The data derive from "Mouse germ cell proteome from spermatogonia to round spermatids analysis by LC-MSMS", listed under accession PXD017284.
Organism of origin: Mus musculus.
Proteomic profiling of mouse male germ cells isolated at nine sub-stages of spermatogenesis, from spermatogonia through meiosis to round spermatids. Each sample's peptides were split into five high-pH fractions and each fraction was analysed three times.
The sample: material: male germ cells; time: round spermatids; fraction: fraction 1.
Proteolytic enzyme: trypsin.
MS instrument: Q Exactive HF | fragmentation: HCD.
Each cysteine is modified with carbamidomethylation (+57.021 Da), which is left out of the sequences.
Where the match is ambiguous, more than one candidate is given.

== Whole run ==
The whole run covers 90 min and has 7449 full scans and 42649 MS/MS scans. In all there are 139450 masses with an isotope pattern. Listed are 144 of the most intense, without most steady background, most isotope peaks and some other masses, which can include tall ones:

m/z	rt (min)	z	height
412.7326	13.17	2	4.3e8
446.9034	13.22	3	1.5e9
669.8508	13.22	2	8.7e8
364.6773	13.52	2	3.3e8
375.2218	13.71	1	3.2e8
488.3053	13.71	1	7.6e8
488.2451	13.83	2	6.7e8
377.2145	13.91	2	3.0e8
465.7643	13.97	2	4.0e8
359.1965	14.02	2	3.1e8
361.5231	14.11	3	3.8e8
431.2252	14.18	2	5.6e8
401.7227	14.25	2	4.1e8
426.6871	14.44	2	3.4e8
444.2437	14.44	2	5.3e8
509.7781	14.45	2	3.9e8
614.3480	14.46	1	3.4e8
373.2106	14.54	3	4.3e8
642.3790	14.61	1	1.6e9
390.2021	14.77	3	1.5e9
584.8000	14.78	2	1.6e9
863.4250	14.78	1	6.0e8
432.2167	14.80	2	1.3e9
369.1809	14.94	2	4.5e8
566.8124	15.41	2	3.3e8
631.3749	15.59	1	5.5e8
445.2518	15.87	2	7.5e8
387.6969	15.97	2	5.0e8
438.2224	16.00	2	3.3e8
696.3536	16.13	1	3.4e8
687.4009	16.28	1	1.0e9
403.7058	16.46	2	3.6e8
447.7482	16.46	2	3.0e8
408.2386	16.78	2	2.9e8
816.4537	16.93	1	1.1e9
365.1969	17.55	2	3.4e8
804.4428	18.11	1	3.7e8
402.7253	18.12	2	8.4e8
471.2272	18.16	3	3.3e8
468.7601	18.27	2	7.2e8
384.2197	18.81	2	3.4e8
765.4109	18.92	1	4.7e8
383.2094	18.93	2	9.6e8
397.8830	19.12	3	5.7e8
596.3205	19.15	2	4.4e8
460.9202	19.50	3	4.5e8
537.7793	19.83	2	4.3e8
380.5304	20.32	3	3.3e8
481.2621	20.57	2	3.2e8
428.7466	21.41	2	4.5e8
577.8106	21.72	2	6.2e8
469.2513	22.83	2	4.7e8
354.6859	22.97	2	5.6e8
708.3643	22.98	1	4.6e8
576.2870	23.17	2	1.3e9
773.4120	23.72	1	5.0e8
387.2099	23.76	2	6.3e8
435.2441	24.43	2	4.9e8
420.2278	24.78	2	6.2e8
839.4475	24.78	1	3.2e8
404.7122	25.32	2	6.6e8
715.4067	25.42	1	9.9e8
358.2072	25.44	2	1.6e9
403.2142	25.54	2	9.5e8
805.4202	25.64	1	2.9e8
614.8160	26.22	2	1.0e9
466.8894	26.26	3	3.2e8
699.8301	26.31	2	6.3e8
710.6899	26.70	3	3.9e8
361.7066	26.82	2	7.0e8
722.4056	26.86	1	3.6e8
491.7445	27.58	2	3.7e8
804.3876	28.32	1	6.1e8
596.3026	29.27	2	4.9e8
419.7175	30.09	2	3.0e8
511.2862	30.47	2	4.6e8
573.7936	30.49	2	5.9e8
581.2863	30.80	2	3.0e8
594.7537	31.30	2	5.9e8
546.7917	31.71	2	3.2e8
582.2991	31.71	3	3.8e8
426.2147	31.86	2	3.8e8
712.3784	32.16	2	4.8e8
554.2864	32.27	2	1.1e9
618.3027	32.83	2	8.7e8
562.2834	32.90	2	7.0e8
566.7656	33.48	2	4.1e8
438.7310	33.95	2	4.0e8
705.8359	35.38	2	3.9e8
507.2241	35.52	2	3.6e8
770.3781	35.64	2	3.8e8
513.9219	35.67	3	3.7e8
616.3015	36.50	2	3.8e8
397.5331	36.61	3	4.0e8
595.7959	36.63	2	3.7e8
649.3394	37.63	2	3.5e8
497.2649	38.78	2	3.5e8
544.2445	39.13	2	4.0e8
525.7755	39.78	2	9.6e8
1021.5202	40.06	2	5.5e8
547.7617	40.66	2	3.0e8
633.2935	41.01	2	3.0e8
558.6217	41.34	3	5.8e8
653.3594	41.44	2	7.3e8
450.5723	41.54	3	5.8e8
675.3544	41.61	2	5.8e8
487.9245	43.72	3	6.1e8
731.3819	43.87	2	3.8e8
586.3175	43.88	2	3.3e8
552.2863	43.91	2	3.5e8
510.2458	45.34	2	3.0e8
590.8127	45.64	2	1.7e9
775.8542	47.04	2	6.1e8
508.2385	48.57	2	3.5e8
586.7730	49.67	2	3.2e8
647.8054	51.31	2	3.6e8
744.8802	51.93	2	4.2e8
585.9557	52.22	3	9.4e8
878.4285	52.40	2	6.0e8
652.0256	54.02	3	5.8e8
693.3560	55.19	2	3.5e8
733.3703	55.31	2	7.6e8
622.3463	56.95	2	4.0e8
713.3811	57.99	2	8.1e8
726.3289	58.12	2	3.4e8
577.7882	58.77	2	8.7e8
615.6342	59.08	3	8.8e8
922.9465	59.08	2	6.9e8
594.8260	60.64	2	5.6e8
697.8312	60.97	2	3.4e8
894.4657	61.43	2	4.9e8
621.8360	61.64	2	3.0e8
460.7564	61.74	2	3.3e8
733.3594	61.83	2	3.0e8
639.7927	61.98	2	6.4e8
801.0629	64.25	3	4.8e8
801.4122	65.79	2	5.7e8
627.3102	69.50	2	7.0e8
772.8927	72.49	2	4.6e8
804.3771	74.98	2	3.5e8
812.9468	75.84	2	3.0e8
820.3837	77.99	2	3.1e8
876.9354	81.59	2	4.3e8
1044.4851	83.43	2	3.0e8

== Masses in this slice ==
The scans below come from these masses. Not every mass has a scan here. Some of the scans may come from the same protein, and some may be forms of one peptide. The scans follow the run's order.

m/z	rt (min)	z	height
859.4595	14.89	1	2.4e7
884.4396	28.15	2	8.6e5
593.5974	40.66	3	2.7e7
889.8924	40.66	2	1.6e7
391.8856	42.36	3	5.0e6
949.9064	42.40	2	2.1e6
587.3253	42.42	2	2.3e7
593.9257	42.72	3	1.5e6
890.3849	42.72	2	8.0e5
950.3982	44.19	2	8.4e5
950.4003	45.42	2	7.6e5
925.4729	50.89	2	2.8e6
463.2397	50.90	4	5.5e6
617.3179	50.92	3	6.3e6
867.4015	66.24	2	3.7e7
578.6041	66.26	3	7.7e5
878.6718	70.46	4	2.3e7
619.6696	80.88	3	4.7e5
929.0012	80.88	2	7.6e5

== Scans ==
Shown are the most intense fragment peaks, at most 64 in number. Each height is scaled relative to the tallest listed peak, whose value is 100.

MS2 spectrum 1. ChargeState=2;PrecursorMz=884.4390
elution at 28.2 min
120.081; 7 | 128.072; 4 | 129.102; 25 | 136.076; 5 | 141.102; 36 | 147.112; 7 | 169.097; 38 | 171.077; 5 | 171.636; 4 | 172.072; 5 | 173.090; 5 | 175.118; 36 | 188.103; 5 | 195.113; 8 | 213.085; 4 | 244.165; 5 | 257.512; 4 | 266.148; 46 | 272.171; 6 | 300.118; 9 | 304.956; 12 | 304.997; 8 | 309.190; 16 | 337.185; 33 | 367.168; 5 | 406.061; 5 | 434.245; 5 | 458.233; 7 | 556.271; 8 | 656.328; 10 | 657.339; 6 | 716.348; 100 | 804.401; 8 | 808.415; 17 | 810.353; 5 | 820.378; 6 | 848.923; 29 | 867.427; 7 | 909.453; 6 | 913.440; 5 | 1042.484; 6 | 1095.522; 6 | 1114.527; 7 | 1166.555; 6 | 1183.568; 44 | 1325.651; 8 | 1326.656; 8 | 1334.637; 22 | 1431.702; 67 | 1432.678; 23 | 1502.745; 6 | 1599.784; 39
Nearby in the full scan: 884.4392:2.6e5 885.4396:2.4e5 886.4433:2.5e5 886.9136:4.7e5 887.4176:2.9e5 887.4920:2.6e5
Ion assignments: a2 141.102 | b2 169.097 | y1 175.118 | internal PP 195.113 | b3 266.148 | a4 309.190 | b4 337.185 | b5 434.245 | y4 458.233 | y15(2+) 716.348 | y18(2+) 848.923 | y9 909.453 | y11 1095.522 | y12 1166.555 | y14 1334.637 | y15 1431.702 | y16 1502.745 | y17 1599.784
Candidates:
1. APPAPPAAGEVTGGHPGER (0.99)
From: Inner nuclear membrane protein Man1 (Lemd3, Q9WU40)

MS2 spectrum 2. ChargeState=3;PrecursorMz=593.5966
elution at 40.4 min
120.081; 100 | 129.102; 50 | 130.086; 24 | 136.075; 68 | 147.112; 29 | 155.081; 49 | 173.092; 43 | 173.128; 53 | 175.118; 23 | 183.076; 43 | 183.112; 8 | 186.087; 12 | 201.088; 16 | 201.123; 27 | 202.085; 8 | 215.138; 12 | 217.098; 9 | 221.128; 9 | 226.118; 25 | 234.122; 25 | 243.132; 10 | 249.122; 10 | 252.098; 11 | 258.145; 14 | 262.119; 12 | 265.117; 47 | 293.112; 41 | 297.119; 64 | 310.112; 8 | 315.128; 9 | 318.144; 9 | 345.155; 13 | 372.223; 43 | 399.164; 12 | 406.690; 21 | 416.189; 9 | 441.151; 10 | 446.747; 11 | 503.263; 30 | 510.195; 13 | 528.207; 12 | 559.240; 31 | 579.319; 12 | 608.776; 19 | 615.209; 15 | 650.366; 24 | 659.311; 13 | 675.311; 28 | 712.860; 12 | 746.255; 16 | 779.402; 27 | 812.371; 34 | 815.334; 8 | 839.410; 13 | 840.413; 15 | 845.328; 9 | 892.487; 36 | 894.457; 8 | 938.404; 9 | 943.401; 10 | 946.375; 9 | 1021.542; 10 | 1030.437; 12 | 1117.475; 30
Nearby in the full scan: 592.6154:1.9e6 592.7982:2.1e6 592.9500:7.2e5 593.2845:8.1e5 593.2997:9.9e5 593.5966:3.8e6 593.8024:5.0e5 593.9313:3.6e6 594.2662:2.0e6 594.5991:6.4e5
Ion assignments: imm F 120.081 | y1-18 129.102 | y1-17 130.086 | y1 147.112 | a2 173.092 | internal TV-28 173.128 | b2-18 183.076 | internal TV-18 183.112 | internal AN 186.087 | b2 201.088 | internal TV 201.123 | internal FT-28 221.128 | internal PQ 226.118 | internal NF-28 234.122 | internal FT 249.122 | y2-17 258.145 | internal NF 262.119 | b3-18 297.119 | internal HGD 310.112 | b3 315.128 | y3 372.223 | y7(2+) 406.690 | internal MHGD 441.151 | y4 503.263 | y10(2+) 559.240 | y11(2+) 608.776 | y6 675.311 | y7 812.371 | y8 943.401 | y9 1030.437 | y10 1117.475
Candidates:
1. EANFTVSSMHGDMPQK (0.99)
From: Eukaryotic initiation factor 4A-III (Eif4a3, Q91VC3)

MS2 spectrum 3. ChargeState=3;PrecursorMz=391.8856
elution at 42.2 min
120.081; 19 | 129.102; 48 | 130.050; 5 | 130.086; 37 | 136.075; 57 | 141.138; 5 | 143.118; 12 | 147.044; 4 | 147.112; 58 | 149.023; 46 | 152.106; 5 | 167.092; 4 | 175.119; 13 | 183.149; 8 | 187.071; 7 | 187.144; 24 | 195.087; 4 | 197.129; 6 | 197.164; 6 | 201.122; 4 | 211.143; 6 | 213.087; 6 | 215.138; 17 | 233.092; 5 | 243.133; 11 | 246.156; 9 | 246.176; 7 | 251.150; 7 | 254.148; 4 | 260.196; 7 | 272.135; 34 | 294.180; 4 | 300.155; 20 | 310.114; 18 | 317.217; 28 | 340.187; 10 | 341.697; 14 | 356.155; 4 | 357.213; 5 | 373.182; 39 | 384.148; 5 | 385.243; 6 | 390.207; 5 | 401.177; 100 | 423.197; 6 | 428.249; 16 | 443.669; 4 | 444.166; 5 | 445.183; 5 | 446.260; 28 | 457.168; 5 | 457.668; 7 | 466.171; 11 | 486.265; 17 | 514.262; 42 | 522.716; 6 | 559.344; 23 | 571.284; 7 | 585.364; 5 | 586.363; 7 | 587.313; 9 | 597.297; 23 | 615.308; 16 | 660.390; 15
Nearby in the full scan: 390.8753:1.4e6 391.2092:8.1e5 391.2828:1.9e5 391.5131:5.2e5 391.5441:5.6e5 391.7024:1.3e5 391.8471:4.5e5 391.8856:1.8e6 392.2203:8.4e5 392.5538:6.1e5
Ion assignments: y1-18 129.102 | y1-17 130.086 | y1 147.112 | internal EG 187.071 | internal LT-28 187.144 | internal LT-18 197.129 | internal LT 215.138 | internal EL 243.133 | y2 260.196 | b2 272.135 | internal LEG 300.155 | y3 317.217 | a3 373.182 | b3-17 384.148 | b3 401.177 | y4-18 428.249 | y4 446.260 | a4 486.265 | b4 514.262 | y5 559.344 | a5 587.313 | b5-18 597.297 | b5 615.308 | y6 660.390
Candidates:
1. RDELTLEGIK (0.99)
From: Eukaryotic initiation factor 4A-III (Eif4a3, Q91VC3)

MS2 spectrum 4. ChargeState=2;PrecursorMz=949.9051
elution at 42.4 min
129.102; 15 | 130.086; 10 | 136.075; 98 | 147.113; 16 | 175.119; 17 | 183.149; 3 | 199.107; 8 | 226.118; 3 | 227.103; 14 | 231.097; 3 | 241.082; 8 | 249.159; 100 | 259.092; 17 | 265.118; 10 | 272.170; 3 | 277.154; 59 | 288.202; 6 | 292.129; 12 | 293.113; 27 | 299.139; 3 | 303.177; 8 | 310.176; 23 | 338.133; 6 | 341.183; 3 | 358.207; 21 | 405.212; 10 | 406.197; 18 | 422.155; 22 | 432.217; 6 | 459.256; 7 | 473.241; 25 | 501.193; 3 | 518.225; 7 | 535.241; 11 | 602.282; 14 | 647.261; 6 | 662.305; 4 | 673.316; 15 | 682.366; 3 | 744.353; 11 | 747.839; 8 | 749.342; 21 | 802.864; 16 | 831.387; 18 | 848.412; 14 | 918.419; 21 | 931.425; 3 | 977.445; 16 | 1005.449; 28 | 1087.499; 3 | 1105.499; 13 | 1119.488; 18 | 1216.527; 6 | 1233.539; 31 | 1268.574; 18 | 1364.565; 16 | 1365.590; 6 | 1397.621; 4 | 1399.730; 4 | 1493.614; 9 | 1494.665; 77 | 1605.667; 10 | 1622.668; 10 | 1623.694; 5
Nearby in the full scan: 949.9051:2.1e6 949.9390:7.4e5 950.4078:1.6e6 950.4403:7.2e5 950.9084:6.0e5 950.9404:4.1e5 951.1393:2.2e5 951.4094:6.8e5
Ion assignments: y1-18 129.102 | y1-17 130.086 | imm Y 136.075 | y1 147.113 | internal EE-28 231.097 | internal EE-18 241.082 | a2 249.159 | internal EE 259.092 | internal YE-28 265.118 | b2 277.154 | internal YE 293.113 | y2 310.176 | b3 406.197 | internal YEE 422.155 | y3 473.241 | b4 535.241 | y4 602.282 | y5 673.316 | y6 744.353 | y7 831.387 | y8 918.419 | y9 1005.449 | y10 1119.488 | y11-17 1216.527 | y11 1233.539 | y12 1364.565 | y13 1493.614 | y14 1622.668
Candidates:
1. IYEEMNNSSSAAEYYK (0.99)
From: Tetratricopeptide repeat protein 8 (Ttc8, Q8VD72)

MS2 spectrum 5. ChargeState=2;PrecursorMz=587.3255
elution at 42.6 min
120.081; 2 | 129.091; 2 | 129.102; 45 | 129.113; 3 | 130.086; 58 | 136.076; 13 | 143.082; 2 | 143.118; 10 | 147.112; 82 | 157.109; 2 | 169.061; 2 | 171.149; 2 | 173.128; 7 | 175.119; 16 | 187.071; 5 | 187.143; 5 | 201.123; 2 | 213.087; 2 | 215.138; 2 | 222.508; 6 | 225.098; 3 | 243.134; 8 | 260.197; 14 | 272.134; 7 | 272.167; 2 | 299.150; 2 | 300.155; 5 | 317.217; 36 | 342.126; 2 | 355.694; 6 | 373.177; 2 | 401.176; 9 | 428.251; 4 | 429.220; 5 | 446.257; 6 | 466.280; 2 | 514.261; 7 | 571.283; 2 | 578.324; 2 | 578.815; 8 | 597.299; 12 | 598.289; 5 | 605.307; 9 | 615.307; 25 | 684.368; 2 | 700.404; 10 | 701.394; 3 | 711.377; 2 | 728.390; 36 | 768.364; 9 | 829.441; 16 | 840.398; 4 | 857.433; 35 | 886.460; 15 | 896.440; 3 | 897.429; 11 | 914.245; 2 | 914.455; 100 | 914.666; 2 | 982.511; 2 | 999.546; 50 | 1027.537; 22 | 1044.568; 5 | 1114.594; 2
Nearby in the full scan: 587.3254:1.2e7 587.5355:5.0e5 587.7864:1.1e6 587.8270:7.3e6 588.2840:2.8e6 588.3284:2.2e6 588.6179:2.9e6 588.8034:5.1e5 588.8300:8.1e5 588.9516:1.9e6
The same neutral mass as scan 3, in a different charge state and at about the same time. The peaks in common include scan 3's b2, b3, b4, b5, y1, y2, y3 and y4.
Ion assignments: y1-18 129.102 | a1 129.113 | y1-17 130.086 | y1 147.112 | internal EG-18 169.061 | internal EG 187.071 | internal LT-28 187.143 | internal LT 215.138 | internal EL 243.134 | y2 260.197 | b2 272.134 | b5-18(2+) 299.150 | internal LEG 300.155 | y3 317.217 | b6-18(2+) 355.694 | a3 373.177 | b3 401.176 | y4-18 428.251 | b7(2+) 429.220 | y4 446.257 | b4 514.261 | prec-18(2+) 578.324 | prec-17(2+) 578.815 | b5-18 597.299 | b5 615.307 | b6 728.390 | a7 829.441 | b7 857.433 | a8 886.460 | b8-18 896.440 | b8-17 897.429 | b8 914.455 | a9 999.546 | b9 1027.537
Candidates:
1. RDELTLEGIK (0.99)
From: Eukaryotic initiation factor 4A-III (Eif4a3, Q91VC3)

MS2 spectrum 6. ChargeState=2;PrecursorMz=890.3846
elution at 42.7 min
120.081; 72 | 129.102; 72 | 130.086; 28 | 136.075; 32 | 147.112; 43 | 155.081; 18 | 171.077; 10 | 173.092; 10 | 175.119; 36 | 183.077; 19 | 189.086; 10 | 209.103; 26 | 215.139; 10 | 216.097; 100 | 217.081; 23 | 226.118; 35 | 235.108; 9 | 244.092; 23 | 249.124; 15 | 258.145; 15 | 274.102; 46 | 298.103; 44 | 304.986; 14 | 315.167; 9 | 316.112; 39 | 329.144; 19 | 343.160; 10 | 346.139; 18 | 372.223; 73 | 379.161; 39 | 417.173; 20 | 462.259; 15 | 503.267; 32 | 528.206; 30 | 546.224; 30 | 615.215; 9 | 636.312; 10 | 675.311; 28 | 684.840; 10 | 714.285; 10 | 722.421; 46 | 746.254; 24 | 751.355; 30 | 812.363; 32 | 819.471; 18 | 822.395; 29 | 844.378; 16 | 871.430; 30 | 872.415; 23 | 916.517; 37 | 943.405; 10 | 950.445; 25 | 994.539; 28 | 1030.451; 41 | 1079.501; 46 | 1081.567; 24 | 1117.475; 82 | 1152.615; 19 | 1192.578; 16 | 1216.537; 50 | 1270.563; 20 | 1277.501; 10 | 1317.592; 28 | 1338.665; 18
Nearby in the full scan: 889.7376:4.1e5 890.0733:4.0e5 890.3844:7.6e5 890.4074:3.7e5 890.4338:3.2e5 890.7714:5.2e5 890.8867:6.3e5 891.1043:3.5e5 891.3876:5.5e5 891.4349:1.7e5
Against scan 2, the neutral mass is about 0.99 Da heavier. Shared peaks include scan 2's y1, y3, y4, y6, y7, y8, y9 and y10. Moved by the same mass: scan 2's b3 to 316.112.
Ion assignments: imm F 120.081 | y1-18 129.102 | y1-17 130.086 | y1 147.112 | a2 173.092 | b2-18 183.077 | y2-17 258.145 | b3-18 298.103 | b3 316.112 | y3 372.223 | y4 503.267 | b5-18 546.224 | y6 675.311 | y7 812.363 | y8 943.405 | y9 1030.451 | y10 1117.475 | y11 1216.537 | b12 1277.501 | y12 1317.592
Candidates:
1. EAN(deam)FTVSSMHGDMPQK (0.99)
From: Eukaryotic initiation factor 4A-III (Eif4a3, Q91VC3)

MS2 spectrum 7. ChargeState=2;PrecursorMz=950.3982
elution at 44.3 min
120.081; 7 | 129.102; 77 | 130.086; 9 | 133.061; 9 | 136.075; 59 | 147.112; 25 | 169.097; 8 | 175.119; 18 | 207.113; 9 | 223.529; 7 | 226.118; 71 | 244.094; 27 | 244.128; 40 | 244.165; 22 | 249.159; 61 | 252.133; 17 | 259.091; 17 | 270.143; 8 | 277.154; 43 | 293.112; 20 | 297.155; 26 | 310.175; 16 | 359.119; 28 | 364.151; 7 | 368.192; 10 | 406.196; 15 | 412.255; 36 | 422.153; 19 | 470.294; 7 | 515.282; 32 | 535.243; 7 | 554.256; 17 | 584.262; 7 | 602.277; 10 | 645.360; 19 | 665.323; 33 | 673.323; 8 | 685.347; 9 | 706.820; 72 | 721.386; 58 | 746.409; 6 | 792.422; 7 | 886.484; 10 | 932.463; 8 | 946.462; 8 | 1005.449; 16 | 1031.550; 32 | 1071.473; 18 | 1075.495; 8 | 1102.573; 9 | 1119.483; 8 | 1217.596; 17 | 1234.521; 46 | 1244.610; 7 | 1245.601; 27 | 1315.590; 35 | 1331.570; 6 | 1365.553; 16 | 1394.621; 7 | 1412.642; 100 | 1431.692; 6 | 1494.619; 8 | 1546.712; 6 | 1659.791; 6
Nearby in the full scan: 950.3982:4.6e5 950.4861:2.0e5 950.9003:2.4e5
Relative to scan 4, the neutral mass is about 0.99 Da heavier. Shared peaks include scan 4's b3, b4, y1, y2, y4, y5, y9 and y10. Shifted by that mass: that scan's y11 to 1234.521, y12 to 1365.553, y13 to 1494.619.
Ion assignments: y1-18 129.102 | y1-17 130.086 | imm Y 136.075 | y1 147.112 | a2 249.159 | b2 277.154 | y2 310.175 | internal AEY 364.151 | b3 406.196 | internal YEE 422.153 | b4 535.243 | y4-18 584.262 | y4 602.277 | y5 673.323 | y9 1005.449 | y10 1119.483 | y11 1234.521 | y12 1365.553 | y13 1494.619
Candidates:
1. IYEEMN(deam)NSSSAAEYYK (0.85)
2. IYEEMNN(deam)SSSAAEYYK (0.10)
From: Tetratricopeptide repeat protein 8 (Ttc8, Q8VD72)

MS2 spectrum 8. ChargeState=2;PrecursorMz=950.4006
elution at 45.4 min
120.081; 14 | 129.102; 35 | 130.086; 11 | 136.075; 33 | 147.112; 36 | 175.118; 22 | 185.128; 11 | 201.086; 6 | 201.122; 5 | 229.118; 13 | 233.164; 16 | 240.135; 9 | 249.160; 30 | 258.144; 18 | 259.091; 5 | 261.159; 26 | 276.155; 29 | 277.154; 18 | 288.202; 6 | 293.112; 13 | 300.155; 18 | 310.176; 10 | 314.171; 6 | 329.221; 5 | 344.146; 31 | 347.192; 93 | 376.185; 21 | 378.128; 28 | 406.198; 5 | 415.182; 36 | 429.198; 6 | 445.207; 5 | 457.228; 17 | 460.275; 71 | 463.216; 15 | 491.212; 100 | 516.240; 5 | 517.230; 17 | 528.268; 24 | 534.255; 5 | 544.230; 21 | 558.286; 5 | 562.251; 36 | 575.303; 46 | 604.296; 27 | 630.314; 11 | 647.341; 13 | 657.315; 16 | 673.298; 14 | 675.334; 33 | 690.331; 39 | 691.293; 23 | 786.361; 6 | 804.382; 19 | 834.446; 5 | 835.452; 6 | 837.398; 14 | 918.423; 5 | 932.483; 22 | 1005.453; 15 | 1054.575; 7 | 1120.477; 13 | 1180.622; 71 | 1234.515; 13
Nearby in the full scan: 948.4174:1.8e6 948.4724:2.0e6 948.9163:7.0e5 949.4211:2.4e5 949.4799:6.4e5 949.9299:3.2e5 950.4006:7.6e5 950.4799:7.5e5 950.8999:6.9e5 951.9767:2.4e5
Same precursor as scan 7. A modification may sit on another residue here, which would move the fragments between the two sites. Recurring here: scan 7's b2, b3, y1, y2, y9 and y11.
Ion assignments: y1-18 129.102 | y1-17 130.086 | imm Y 136.075 | y1 147.112 | a2 249.160 | b2 277.154 | y2 310.176 | b3 406.198 | b4-18 517.230 | y8 918.423 | y9 1005.453 | y10 1120.477 | y11 1234.515
Candidates:
1. IYEEMNN(deam)SSSAAEYYK (0.90)
From: Tetratricopeptide repeat protein 8 (Ttc8, Q8VD72)

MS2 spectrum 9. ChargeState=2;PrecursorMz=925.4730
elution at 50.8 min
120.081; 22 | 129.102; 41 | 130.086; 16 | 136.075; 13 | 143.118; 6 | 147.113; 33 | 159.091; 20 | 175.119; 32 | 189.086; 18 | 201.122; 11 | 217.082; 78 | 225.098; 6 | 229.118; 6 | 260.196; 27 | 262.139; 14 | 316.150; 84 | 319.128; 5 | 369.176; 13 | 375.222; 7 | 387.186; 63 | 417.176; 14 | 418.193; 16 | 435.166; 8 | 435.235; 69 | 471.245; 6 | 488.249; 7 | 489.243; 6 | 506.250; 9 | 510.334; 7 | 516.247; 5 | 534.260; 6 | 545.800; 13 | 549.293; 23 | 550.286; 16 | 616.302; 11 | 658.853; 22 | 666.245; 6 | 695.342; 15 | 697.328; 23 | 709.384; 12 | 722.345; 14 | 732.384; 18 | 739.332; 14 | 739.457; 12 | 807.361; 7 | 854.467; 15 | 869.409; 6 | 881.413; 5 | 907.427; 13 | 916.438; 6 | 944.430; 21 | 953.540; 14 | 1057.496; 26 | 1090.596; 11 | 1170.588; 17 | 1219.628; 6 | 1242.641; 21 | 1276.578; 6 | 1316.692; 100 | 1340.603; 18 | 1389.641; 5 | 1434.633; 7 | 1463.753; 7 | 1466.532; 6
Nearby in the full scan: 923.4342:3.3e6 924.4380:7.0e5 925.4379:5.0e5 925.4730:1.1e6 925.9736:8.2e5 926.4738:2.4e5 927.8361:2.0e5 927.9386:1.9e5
Ion assignments: imm F 120.081 | y1-18 129.102 | y1-17 130.086 | y1 147.113 | a2 189.086 | internal EV-28 201.122 | b2 217.082 | internal EV 229.118 | y2 260.196 | b3 316.150 | b4-18 369.176 | b4 387.186 | y4 510.334 | b5-18 516.247 | b5 534.260 | y9(2+) 545.800 | y11(2+) 658.853 | y12(2+) 732.384 | b13(2+) 739.332 | y6 739.457 | y7 854.467 | y8 953.540 | y9 1090.596 | y10 1219.628 | y11 1316.692 | b12 1340.603 | y12 1463.753
Candidates:
1. SEVAFPEHVDTQHLIK (0.99)
From: Tetratricopeptide repeat protein 8 (Ttc8, Q8VD72)

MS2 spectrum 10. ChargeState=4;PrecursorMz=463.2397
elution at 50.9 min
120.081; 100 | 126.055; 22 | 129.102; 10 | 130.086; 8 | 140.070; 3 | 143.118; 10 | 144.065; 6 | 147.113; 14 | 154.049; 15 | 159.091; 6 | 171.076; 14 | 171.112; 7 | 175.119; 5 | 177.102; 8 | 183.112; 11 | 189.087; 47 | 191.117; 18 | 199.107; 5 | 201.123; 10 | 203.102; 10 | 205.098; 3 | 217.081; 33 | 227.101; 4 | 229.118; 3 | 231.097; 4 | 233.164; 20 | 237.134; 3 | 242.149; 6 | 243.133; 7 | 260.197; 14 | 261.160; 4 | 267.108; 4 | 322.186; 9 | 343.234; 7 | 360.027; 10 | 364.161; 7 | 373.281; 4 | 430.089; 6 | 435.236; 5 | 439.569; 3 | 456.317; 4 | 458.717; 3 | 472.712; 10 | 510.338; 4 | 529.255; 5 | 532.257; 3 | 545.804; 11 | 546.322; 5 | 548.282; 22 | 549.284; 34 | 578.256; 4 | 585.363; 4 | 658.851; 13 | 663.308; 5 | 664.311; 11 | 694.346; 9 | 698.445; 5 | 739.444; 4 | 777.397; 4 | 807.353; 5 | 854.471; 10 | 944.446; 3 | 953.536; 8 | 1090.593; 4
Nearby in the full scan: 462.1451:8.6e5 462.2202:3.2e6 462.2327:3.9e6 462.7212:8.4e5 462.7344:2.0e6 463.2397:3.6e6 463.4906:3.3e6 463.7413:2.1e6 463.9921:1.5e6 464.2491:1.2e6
The same neutral mass as scan 9, at another charge and at about the same time. The peaks in common include that scan's y2, y4, y6, y7, y8, y9, y9(2+) and y11(2+).
Ion assignments: imm F 120.081 | y1-18 129.102 | y1-17 130.086 | internal VA-28 143.118 | y1 147.113 | internal VA 171.112 | a2 189.087 | internal PE-28 199.107 | internal EV-28 201.123 | b2 217.081 | internal PE 227.101 | internal EV 229.118 | internal HV 237.134 | y2 260.197 | internal EH 267.108 | internal PEH 364.161 | y3 373.281 | y11(3+) 439.569 | y4 510.338 | y9(2+) 545.804 | internal PEHVD 578.256 | y11(2+) 658.851 | y6 739.444 | y7 854.471 | y8 953.536 | y9 1090.593
Candidates:
1. SEVAFPEHVDTQHLIK (0.99)
From: Tetratricopeptide repeat protein 8 (Ttc8, Q8VD72)

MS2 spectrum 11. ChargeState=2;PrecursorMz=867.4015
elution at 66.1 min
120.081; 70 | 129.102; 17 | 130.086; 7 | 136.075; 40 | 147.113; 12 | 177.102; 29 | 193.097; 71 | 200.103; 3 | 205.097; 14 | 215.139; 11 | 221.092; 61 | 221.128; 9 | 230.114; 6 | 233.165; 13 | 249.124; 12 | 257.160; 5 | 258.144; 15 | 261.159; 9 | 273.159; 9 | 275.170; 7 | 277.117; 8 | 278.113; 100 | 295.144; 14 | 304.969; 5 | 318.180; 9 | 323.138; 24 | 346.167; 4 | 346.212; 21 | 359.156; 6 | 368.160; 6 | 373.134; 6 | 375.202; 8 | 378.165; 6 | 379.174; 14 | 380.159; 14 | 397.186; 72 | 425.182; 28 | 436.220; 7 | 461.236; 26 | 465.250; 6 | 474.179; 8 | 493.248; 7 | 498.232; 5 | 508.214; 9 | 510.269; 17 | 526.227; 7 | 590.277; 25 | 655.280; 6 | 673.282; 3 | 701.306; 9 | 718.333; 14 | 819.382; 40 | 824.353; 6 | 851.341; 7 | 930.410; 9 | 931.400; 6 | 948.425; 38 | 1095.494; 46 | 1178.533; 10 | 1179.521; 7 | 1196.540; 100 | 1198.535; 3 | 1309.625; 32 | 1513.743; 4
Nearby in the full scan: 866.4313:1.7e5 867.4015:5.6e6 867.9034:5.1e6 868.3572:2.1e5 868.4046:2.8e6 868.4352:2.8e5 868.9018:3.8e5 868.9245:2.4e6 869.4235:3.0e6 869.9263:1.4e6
Ion assignments: imm F 120.081 | y1-18 129.102 | y1-17 130.086 | imm Y 136.075 | y1 147.113 | internal GF-28 177.102 | a2 193.097 | internal AQ 200.103 | internal GF 205.097 | internal IT 215.139 | b2 221.092 | internal TF-28 221.128 | internal TQ 230.114 | internal FI-28 233.165 | internal TF 249.124 | y2-18 257.160 | y2-17 258.144 | internal FI 261.159 | y2 275.170 | internal FE 277.117 | b3 278.113 | internal GFI 318.180 | internal ETQ 359.156 | internal YGF 368.160 | internal QED 373.134 | internal TFE 378.165 | a4 397.186 | b4 425.182 | y4 461.236 | internal TQED 474.179 | y5 590.277 | y6-17 701.306 | y6 718.333 | y7 819.382 | y8-18 930.410 | y8-17 931.400 | y8 948.425 | y9 1095.494 | y10-18 1178.533 | y10-17 1179.521 | y10 1196.540 | y11 1309.625
Candidates:
1. GYGFITFETQEDAQK (0.99)
From: Protein boule-like (Boll, Q924M5)

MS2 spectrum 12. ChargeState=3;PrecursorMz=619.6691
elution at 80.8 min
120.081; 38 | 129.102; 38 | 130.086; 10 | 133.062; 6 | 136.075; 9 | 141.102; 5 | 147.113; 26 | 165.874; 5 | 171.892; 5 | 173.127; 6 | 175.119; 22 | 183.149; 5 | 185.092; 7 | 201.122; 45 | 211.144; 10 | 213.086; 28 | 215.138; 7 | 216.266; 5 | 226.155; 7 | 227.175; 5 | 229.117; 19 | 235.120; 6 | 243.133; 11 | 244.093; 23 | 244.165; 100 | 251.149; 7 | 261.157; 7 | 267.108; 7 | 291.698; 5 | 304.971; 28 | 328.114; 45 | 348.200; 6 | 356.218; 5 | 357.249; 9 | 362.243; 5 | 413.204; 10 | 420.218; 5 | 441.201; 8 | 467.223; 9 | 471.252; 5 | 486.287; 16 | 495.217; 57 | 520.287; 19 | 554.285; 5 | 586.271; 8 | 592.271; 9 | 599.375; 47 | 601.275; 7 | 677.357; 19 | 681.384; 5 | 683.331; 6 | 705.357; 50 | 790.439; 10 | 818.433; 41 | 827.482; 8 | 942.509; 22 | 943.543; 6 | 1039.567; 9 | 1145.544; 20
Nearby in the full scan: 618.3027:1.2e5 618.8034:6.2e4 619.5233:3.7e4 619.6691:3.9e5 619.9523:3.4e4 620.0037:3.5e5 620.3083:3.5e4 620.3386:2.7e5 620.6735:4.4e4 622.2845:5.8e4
Ion assignments: y1-18 129.102 | y1-17 130.086 | y1 147.113 | internal PL-28 183.149 | internal PD-28 185.092 | a2 201.122 | internal PL 211.144 | internal PD 213.086 | internal LE-28 215.138 | y2-18 226.155 | internal LL 227.175 | b2 229.117 | internal HP 235.120 | internal LE 243.133 | y2 244.165 | internal EH 267.108 | internal PDD 328.114 | internal HPL 348.200 | internal ILE 356.218 | y3 357.249 | a4 467.223 | y4 486.287 | b4 495.217 | y9(2+) 520.287 | b5 592.271 | y5 599.375 | b12-18(2+) 677.357 | b6 705.357 | a7 790.439 | b7 818.433 | y7 827.482 | y8 942.509 | y9 1039.567 | b10 1145.544
Candidates:
1. DLEHPLLPDDILELPK (0.99)
From: RecQ-mediated genome instability protein 1 (Rmi1, Q9D4G9)

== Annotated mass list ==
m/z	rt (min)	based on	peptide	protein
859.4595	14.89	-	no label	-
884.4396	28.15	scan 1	APPAPPAAGEVTGGHPGER	Lemd3
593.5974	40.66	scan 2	EANFTVSSMHGDMPQK	Eif4a3
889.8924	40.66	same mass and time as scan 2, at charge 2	EANFTVSSMHGDMPQK	Eif4a3
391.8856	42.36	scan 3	RDELTLEGIK	Eif4a3
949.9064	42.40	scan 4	IYEEMNNSSSAAEYYK	Ttc8
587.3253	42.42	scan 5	RDELTLEGIK	Eif4a3
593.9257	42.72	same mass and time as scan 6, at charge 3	EAN(deam)FTVSSMHGDMPQK	Eif4a3
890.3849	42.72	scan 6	EAN(deam)FTVSSMHGDMPQK	Eif4a3
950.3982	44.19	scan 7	IYEEMN(deam)NSSSAAEYYK (site uncertain)	Ttc8
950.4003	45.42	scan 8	IYEEMNN(deam)SSSAAEYYK	Ttc8
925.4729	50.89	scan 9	SEVAFPEHVDTQHLIK	Ttc8
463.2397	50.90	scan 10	SEVAFPEHVDTQHLIK	Ttc8
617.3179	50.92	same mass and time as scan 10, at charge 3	SEVAFPEHVDTQHLIK	Ttc8
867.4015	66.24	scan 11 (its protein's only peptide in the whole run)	GYGFITFETQEDAQK	Boll (rests on one peptide)
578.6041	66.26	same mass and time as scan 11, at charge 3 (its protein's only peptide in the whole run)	GYGFITFETQEDAQK	Boll (rests on one peptide)
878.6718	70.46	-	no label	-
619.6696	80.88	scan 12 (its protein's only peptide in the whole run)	DLEHPLLPDDILELPK	Rmi1 (rests on one peptide)
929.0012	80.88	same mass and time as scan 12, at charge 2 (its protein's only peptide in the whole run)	DLEHPLLPDDILELPK	Rmi1 (rests on one peptide)

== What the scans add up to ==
- Scans 2, 3, 5 and 6: 2 peptides of Eukaryotic initiation factor 4A-III (Eif4a3, Q91VC3). These scans cover residues 243-252 and 299-314 of its 411 residues.
- Scans 4, 7, 8, 9 and 10: 2 peptides of Tetratricopeptide repeat protein 8 (Ttc8, Q8VD72). These scans cover residues 301-316 and 491-506 of its 515 residues.